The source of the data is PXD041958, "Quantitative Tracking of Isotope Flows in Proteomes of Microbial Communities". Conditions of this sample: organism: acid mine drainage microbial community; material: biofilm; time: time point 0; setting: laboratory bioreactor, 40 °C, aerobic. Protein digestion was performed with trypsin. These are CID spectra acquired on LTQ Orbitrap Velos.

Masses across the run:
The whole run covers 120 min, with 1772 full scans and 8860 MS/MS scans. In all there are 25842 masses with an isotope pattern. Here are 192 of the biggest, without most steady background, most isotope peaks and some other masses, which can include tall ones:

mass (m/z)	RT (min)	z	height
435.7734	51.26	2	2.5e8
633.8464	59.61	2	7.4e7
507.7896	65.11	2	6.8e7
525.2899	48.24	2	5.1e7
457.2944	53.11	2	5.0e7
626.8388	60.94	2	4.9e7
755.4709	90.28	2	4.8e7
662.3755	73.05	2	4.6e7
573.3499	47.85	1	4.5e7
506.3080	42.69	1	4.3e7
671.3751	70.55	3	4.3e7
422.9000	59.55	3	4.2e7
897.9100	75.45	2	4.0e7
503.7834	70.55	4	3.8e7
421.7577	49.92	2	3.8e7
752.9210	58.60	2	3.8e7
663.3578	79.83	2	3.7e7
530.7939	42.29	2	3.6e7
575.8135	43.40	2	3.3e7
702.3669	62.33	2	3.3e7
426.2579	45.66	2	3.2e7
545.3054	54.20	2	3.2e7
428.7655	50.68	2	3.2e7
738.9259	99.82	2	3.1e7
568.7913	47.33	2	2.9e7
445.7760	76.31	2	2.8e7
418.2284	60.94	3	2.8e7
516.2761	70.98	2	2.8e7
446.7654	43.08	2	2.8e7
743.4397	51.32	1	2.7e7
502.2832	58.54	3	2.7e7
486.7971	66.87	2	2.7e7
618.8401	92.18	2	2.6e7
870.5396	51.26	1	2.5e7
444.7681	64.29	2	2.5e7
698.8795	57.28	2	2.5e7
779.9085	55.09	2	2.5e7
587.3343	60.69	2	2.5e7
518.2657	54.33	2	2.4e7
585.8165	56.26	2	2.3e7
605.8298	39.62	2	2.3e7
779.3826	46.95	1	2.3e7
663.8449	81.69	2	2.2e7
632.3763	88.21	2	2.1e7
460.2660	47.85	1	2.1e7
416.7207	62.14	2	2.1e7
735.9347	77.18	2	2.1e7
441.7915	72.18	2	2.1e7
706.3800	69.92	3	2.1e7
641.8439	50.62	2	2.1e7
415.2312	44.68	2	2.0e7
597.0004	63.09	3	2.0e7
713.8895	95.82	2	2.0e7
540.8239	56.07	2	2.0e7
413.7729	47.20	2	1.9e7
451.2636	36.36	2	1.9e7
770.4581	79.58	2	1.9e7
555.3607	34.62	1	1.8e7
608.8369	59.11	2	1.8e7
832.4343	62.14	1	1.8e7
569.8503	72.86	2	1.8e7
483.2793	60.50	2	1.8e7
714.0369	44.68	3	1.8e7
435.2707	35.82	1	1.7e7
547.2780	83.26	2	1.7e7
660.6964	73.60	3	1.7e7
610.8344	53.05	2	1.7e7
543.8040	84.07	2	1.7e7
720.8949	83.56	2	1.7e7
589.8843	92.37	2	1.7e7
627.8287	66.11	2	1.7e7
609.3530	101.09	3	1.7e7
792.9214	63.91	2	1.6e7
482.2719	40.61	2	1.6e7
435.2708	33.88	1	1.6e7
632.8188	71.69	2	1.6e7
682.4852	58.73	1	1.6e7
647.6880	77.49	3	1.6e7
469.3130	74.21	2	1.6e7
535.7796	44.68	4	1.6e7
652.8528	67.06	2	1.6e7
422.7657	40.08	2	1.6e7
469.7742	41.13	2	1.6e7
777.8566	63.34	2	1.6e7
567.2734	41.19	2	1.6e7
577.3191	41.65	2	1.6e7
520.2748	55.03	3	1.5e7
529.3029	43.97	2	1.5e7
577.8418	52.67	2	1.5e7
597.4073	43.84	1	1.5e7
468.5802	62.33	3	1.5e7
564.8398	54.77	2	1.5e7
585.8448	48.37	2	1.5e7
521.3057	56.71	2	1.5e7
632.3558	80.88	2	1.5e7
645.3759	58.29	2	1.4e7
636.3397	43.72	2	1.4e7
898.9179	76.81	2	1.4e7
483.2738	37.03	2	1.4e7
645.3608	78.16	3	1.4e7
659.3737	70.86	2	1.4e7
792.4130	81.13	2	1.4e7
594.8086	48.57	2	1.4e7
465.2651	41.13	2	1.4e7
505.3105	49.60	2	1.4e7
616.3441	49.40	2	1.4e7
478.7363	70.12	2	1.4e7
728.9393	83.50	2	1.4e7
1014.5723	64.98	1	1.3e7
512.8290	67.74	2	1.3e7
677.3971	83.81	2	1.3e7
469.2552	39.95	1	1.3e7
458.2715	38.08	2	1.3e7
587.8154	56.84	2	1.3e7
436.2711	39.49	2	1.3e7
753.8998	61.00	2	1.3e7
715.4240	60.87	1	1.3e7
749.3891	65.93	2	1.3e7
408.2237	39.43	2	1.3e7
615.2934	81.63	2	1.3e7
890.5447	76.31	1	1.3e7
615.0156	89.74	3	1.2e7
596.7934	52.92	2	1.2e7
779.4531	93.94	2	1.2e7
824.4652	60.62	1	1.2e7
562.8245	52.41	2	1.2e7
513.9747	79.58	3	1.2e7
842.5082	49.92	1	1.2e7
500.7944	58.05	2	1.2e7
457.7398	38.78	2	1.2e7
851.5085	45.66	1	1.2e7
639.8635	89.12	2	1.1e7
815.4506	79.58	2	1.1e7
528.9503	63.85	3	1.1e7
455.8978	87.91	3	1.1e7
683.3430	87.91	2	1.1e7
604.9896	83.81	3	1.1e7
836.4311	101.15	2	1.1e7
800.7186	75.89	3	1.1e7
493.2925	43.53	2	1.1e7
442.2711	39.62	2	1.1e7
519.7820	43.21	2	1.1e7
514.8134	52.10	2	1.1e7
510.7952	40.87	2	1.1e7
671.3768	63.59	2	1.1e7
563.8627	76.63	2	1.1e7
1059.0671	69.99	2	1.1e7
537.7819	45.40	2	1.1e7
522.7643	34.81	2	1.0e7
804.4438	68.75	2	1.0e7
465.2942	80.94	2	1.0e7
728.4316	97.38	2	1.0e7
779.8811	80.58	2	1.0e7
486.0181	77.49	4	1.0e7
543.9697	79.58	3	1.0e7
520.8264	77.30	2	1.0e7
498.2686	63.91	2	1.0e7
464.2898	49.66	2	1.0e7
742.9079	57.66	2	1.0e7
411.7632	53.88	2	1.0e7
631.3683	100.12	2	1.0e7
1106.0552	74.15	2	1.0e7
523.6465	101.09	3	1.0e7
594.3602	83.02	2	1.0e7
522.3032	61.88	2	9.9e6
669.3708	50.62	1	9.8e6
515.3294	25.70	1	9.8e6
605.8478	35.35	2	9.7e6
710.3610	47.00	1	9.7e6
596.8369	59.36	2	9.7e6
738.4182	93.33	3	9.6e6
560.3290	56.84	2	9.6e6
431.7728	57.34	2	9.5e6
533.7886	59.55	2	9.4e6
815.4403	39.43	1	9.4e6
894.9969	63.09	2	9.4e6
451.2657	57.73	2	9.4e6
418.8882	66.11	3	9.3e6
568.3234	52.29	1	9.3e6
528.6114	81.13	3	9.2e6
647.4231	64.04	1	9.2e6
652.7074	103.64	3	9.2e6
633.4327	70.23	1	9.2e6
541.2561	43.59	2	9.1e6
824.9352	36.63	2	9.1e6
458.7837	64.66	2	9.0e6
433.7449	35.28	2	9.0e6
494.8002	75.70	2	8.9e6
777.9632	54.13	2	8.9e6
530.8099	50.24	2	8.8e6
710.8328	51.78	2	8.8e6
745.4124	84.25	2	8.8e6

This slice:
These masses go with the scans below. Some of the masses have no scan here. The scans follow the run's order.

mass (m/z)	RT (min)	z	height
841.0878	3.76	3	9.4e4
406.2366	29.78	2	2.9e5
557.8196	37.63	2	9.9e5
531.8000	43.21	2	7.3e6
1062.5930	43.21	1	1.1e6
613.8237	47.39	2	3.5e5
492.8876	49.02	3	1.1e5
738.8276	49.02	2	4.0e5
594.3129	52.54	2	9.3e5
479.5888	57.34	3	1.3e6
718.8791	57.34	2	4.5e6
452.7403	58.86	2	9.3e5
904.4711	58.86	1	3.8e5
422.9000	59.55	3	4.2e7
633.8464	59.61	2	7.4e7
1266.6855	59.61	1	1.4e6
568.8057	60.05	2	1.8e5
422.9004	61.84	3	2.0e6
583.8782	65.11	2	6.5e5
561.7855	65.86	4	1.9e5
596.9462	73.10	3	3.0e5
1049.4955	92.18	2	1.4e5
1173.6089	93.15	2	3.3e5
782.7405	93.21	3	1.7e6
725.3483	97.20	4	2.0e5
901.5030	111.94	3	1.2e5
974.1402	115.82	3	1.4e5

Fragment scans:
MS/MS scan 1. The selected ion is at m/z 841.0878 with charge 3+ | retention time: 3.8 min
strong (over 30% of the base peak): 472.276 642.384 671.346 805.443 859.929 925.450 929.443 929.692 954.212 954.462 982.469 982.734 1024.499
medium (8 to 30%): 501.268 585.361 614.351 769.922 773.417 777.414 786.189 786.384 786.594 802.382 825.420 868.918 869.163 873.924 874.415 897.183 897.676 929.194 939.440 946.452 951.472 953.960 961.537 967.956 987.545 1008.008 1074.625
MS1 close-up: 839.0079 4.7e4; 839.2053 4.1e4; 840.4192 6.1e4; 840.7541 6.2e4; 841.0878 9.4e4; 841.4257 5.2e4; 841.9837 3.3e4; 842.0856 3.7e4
Ion assignments: 472.28 y4, 585.36 y5, 642.38 y6, 773.42 y7
Interpretation: ADTDLATNMAMVGAISAIMGIPDLK with an M+2 precursor
Confidence in the match: 45%
Alternative assignments: ADTDLATN(deam)MAMVGAISAIMGIPDLK with an M+1 precursor (confidence 15%); other (confidence 40%)
Deamidation and a 13C precursor both add about 1 Da.

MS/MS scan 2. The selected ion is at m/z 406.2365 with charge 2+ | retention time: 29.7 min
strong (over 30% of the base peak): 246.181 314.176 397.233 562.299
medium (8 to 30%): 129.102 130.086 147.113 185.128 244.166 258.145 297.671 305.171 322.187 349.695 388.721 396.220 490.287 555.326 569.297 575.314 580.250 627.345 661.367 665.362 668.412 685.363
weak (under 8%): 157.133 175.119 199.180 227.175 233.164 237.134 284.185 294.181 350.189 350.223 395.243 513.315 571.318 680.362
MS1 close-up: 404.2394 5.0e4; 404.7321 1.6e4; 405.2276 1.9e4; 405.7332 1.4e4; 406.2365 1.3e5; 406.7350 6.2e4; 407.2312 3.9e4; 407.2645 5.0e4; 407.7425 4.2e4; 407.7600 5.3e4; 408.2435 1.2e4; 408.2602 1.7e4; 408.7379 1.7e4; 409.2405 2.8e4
Ion assignments: 129.10 y1-H2O, 130.09 y1-NH3, 147.11 y1, 157.13 a2, 185.13 b2, 237.13 y4-NH3++, 258.15 y2-H2O, 305.17 y5-H2O++, 314.18 y5++, 322.19 b3, 349.70 y6++, 397.23 prec-H2O++, 490.29 y4, 627.35 y5, 665.36 b6
Interpretation: LAHTLEK
Confidence in the match: 60%
Alternative assignments: other (confidence 40%)

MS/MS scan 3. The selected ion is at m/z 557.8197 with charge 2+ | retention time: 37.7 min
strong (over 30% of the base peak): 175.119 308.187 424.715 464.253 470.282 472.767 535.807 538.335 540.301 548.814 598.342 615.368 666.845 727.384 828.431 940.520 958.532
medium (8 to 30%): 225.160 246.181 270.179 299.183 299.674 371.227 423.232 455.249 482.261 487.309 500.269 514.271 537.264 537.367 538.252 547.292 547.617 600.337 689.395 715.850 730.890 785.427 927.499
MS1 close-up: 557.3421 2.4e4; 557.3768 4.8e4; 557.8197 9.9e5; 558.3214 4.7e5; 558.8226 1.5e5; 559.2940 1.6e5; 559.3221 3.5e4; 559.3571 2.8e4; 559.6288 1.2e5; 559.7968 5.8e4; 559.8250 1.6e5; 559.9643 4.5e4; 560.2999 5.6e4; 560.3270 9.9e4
Ion assignments: 175.12 y1, 270.18 b3, 299.67 y5-NH3++, 308.19 y5++, 371.23 b4, 423.23 y7++, 464.25 y8-NH3++, 470.28 y4-NH3, 472.77 y8++, 482.26 b5-H2O, 487.31 y4, 500.27 b5, 548.81 prec-H2O++, 598.34 y5-NH3, 615.37 y5, 727.38 y6-NH3, 828.43 y7-NH3, 927.50 y8-NH3, 940.52 b9
Interpretation: GIVTEQGVRR
Confidence in the match: 95%

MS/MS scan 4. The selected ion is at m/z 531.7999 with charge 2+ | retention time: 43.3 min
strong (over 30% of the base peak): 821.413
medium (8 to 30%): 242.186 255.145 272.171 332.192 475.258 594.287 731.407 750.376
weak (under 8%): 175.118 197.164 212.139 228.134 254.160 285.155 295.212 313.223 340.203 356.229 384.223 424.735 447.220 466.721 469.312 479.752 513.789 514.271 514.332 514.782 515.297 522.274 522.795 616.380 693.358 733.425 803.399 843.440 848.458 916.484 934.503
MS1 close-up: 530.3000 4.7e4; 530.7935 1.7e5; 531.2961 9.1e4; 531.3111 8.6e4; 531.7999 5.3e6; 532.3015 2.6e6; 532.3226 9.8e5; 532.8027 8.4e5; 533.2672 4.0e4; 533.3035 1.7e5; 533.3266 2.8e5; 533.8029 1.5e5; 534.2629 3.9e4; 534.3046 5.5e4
Ion assignments: 228.13 internal AGV, 242.19 b2, 295.21 b3-H2O, 313.22 b3, 332.19 y3, 356.23 internal KAGV, 447.22 y4, 469.31 b5, 475.26 y9++, 522.80 prec-H2O++, 594.29 y5, 616.38 b6, 693.36 y6, 731.41 b7, 750.38 y7, 803.40 y8-H2O, 821.41 y8, 916.48 b9
Interpretation: IKAGVFDGQK
Confidence in the match: 99%

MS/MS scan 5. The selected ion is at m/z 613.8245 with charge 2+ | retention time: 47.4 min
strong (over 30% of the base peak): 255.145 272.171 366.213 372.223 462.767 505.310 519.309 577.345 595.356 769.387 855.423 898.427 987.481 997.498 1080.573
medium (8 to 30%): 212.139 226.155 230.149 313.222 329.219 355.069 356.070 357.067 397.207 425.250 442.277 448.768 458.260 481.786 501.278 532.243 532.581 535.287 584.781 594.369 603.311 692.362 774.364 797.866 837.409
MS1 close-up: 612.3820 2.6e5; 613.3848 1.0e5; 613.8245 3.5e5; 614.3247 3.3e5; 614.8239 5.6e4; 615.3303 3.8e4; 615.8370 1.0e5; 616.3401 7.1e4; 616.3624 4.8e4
Ion assignments: 212.14 b2-H2O, 230.15 b2, 329.22 b3, 372.22 y3, 458.26 b4, 535.29 y4, 692.36 b6, 769.39 y6, 837.41 b7-H2O, 855.42 b7, 898.43 y7, 997.50 y8, 1080.57 b9
Interpretation: TKVESFYPKQ
Confidence in the match: 99%

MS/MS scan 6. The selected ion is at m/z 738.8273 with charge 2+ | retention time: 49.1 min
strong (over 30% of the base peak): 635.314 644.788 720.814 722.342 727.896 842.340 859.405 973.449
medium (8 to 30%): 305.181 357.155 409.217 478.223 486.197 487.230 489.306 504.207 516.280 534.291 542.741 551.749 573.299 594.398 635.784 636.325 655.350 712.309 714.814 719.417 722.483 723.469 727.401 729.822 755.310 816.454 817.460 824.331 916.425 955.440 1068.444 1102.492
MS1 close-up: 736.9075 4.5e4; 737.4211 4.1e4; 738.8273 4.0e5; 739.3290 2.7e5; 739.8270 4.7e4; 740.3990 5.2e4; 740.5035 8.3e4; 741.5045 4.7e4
Ion assignments: 357.16 b3-H2O, 409.22 y3, 478.22 y9-H2O++, 486.20 b4-H2O, 487.23 y9++, 504.21 b4, 542.74 y10-H2O++, 551.75 y10++, 635.31 y5, 635.78 y11-H2O++, 644.79 y11++, 722.34 y6, 729.82 prec-H2O++, 755.31 b7, 824.33 b8-H2O, 842.34 b8, 859.41 y7, 916.43 y8, 955.44 y9-H2O, 973.45 y9, 1068.44 b10, 1102.49 y10
Interpretation: STWEGGHSPEFSR
Confidence in the match: 99%

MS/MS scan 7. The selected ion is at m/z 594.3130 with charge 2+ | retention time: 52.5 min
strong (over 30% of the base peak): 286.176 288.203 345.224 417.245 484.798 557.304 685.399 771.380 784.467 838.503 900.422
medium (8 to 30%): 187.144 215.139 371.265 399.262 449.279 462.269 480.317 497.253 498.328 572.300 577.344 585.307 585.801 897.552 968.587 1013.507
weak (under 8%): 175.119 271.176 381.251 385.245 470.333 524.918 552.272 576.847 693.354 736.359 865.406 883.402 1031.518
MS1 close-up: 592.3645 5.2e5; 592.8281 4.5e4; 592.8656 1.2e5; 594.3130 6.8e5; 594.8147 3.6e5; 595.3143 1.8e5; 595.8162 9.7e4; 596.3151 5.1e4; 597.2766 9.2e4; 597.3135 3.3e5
Ion assignments: 175.12 y1, 271.18 y2-NH3, 288.20 y2, 417.25 y3, 585.31 prec-H2O++, 585.80 prec-NH3++, 771.38 b7, 883.40 b8-NH3, 900.42 b8, 1013.51 b9, 1031.52 y9
Interpretation: RMGLTPDQ(deam)IR
Confidence in the match: 55%
Alternative assignments: other (confidence 45%)

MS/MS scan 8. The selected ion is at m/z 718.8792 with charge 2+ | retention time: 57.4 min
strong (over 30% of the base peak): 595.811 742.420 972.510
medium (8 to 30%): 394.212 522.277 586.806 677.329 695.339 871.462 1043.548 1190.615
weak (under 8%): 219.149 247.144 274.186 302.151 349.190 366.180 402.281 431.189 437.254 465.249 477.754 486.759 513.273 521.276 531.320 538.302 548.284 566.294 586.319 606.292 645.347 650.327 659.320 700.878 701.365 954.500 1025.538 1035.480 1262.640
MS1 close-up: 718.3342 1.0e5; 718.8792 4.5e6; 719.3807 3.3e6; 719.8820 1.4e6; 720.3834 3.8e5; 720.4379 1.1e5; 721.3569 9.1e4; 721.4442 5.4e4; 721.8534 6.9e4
Ion assignments: 219.15 a2, 247.14 b2, 274.19 y2, 394.21 b3, 402.28 y3, 437.25 a4, 465.25 b4, 477.75 y8-H2O++, 486.76 y8++, 513.27 y9-H2O++, 522.28 y9++, 531.32 y4, 538.30 a5, 548.28 b5-H2O, 566.29 b5, 586.81 y10-H2O++, 595.81 y10++, 645.35 y11++, 677.33 b6-H2O, 695.34 b6, 742.42 y6, 871.46 y7, 954.50 y8-H2O, 972.51 y8, 1025.54 y9-H2O, 1035.48 b9, 1043.55 y9, 1190.62 y10, 1262.64 b11
Interpretation: FVFATEPNEKVR
Confidence in the match: 99%

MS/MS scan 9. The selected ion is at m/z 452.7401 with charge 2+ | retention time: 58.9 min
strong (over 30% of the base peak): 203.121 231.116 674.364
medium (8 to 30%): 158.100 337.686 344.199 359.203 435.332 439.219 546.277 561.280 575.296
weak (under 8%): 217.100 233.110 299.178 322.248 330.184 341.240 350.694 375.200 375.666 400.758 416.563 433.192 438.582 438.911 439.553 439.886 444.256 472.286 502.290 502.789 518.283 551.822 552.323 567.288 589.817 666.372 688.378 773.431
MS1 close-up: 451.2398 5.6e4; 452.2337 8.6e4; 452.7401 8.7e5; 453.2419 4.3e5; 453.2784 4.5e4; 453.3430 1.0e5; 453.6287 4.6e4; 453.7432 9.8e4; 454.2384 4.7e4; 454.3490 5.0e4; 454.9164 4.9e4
Ion assignments: 203.12 a2, 217.10 internal CI, 231.12 b2, 330.18 b3, 337.69 y6++, 359.20 y3, 433.19 b4, 472.29 y4, 518.28 a5, 546.28 b5, 575.30 y5, 674.36 y6, 773.43 y7
Interpretation: MVVCIPSR
Confidence in the match: 85%
Alternative assignments: other (confidence 15%)

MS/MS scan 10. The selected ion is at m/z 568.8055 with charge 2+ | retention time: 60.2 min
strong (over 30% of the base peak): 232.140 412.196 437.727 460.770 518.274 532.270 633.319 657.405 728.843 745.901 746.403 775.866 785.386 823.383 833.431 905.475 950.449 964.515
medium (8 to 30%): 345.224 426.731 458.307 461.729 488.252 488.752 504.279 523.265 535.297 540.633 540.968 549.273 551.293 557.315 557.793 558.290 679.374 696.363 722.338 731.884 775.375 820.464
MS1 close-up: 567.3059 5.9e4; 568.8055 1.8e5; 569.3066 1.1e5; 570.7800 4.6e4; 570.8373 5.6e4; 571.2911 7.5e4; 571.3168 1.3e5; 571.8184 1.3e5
Ion assignments: 232.14 y2, 345.22 y3, 458.31 y4, 518.27 y10++, 657.41 y6, 820.46 y7, 905.48 b9, 964.52 y9
Interpretation: TAGSYAQILGR
Confidence in the match: 99%

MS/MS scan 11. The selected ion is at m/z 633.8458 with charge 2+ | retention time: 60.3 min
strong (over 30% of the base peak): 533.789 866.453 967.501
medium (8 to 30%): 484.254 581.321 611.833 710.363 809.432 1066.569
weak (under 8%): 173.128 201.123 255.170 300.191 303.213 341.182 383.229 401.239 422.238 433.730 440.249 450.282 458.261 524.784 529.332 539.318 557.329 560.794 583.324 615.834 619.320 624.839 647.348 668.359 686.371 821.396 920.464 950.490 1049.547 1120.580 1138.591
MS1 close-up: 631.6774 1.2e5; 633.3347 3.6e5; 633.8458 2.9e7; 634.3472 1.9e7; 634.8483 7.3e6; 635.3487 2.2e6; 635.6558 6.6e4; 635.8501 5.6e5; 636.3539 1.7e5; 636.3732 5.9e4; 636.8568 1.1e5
Ion assignments: 173.13 a2, 201.12 b2, 300.19 b3, 303.21 y2, 383.23 b4-H2O, 401.24 b4, 433.73 y7++, 440.25 b5-H2O, 450.28 y3, 458.26 b5, 484.25 y8++, 524.78 y9-H2O++, 529.33 a6, 533.79 y9++, 539.32 b6-H2O, 557.33 b6, 560.79 b10++, 581.32 y4, 583.32 y10++, 624.84 prec-H2O++, 668.36 b7-H2O, 686.37 b7, 710.36 y5, 809.43 y6, 866.45 y7, 967.50 y8, 1049.55 y9-NH3, 1066.57 y9, 1120.58 b10
Interpretation: TVVTGVEMFRK
Confidence in the match: 99%

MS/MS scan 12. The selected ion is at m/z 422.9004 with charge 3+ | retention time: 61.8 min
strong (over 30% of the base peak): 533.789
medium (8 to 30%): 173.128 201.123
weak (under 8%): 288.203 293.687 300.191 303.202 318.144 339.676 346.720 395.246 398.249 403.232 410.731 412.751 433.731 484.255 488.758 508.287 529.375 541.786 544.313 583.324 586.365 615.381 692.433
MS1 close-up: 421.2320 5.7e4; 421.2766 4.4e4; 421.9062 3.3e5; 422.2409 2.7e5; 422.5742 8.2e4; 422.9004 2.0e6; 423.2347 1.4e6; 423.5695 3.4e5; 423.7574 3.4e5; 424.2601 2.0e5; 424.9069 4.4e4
Same neutral mass as scan 11, in a different charge state, but 2 min later. Recurring here: scan 11's b2, b3, y7++, y8++, y9++ and y10++.
Ion assignments: 173.13 a2, 201.12 b2, 300.19 b3, 433.73 y7++, 484.26 y8++, 533.79 y9++, 583.32 y10++
Interpretation: TVVTGVEMFRK
Confidence in the match: 90%

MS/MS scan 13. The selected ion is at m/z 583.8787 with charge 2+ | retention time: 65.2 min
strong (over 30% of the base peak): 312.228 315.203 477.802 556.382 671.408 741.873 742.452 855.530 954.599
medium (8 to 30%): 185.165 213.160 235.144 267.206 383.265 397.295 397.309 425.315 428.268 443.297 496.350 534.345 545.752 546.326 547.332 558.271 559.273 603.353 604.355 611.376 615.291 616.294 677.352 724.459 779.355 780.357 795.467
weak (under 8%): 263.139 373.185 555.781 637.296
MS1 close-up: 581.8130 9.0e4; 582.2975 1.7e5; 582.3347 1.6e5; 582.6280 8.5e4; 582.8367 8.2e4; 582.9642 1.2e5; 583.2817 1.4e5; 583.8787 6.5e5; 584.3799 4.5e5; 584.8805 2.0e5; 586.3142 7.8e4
Ion assignments: 185.17 a2, 213.16 b2, 312.23 b3, 315.20 y3, 425.32 b4, 428.27 y8++, 443.30 y4, 477.80 y9++, 496.35 b5, 534.35 y10++, 556.38 y5, 611.38 b6, 671.41 y6, 724.46 b7, 742.45 y7, 855.53 y8, 954.60 y9
Interpretation: VLVLAN(deam)LKPAK
Confidence in the match: 99%

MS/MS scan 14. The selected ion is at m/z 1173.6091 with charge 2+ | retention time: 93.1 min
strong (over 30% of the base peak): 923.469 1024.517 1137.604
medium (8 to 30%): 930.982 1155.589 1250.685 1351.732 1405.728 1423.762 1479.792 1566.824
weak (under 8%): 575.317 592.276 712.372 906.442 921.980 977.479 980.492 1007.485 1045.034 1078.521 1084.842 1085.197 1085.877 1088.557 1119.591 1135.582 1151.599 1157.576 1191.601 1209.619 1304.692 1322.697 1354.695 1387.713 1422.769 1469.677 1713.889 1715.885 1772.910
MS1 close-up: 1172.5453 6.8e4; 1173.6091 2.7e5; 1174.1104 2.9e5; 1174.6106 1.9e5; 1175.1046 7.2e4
Ion assignments: 575.32 y5, 712.37 y6, 906.44 b9-H2O, 921.98 y17-H2O++, 923.47 y8, 930.98 y17++, 977.48 b10-H2O, 1007.49 y9-NH3, 1024.52 y9, 1045.03 y19++, 1078.52 b11-H2O, 1088.56 y20++, 1119.59 y10-H2O, 1137.60 y10, 1191.60 b12-H2O, 1209.62 b12, 1250.69 y11, 1304.69 b13-H2O, 1322.70 b13, 1351.73 y12, 1405.73 b14-H2O, 1422.77 y13, 1423.76 y13 isotope, 1479.79 y14, 1566.82 y15, 1713.89 y16
Interpretation: VASIDFFSGATLLTPNHLEASR
Confidence in the match: 99%

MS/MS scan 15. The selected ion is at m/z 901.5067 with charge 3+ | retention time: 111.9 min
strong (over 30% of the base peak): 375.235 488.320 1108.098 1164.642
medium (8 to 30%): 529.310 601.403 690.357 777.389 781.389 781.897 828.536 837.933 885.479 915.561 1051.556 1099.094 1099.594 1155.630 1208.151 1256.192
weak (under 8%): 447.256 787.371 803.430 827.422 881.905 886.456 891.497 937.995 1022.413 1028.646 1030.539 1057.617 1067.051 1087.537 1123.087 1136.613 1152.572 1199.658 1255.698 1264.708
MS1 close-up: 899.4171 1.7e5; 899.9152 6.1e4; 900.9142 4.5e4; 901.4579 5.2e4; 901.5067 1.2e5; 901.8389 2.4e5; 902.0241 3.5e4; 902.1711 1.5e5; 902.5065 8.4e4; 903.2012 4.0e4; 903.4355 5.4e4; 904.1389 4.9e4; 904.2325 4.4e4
Ion assignments: 375.24 y3, 488.32 y4, 601.40 y5, 781.39 b14++, 781.90 b14++ isotope, 828.54 y7, 837.93 b15++, 885.48 b16-H2O++, 915.56 y8, 938.00 b17++, 1028.65 y9, 1051.56 b19++, 1099.09 b20-H2O++, 1099.59 b20-NH3++, 1108.10 b20++, 1155.63 b21-H2O++, 1164.64 b21++, 1208.15 b22++, 1255.70 b23-H2O++, 1256.19 b23-NH3++, 1264.71 b23++
Interpretation: TLIESTFKNPSDEVLLSNLLISLR
Confidence in the match: 90%

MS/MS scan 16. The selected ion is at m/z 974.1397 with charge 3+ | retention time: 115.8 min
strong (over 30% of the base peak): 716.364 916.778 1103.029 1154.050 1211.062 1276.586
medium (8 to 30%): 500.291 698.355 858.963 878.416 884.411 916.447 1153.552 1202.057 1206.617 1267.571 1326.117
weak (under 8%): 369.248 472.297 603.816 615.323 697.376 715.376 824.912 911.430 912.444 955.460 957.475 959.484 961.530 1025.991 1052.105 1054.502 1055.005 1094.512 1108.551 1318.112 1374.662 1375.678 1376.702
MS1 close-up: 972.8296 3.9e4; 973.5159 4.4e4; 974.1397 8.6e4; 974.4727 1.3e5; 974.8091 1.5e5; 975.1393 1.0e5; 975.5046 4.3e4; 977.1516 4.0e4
Ion assignments: 369.25 b4, 472.30 a5, 500.29 b5, 615.32 b6, 698.36 b7-H2O, 716.36 b7, 884.41 y25+++, 1025.99 y19++, 1054.50 y20++, 1055.01 y20++ isotope, 1094.51 y21-NH3++, 1103.03 y21++, 1153.55 y22++, 1154.05 y22++ isotope, 1202.06 y23-H2O++, 1211.06 y23++, 1267.57 y24-H2O++, 1276.59 y24++, 1326.12 y25++
Interpretation: GIVVMN(deam)TPGGNTVTTAEHTMSLLMSMAR
Confidence in the match: 90%

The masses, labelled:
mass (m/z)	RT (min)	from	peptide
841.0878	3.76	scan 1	ADTDLATNMAMVGAISAIMGIPDLK with an M+2 precursor (only a guess)
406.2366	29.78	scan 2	LAHTLEK (uncertain)
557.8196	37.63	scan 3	GIVTEQGVRR
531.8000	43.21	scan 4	IKAGVFDGQK
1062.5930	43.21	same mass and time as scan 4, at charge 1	IKAGVFDGQK
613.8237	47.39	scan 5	TKVESFYPKQ
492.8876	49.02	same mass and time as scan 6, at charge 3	STWEGGHSPEFSR
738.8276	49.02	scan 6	STWEGGHSPEFSR
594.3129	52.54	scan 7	RMGLTPDQ(deam)IR (uncertain)
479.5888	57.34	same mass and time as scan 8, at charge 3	FVFATEPNEKVR
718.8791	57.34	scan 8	FVFATEPNEKVR
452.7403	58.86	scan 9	MVVCIPSR
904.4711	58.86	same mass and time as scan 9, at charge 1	MVVCIPSR
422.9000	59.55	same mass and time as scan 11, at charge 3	TVVTGVEMFRK
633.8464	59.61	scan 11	TVVTGVEMFRK
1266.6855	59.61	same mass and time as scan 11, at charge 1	TVVTGVEMFRK
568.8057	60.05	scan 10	TAGSYAQILGR
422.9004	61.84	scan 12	TVVTGVEMFRK
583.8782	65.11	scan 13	VLVLAN(deam)LKPAK
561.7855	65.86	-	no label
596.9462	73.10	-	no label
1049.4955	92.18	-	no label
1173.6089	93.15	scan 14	VASIDFFSGATLLTPNHLEASR
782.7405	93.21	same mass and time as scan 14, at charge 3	VASIDFFSGATLLTPNHLEASR
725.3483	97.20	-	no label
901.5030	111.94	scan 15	TLIESTFKNPSDEVLLSNLLISLR
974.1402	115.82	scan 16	GIVVMN(deam)TPGGNTVTTAEHTMSLLMSMAR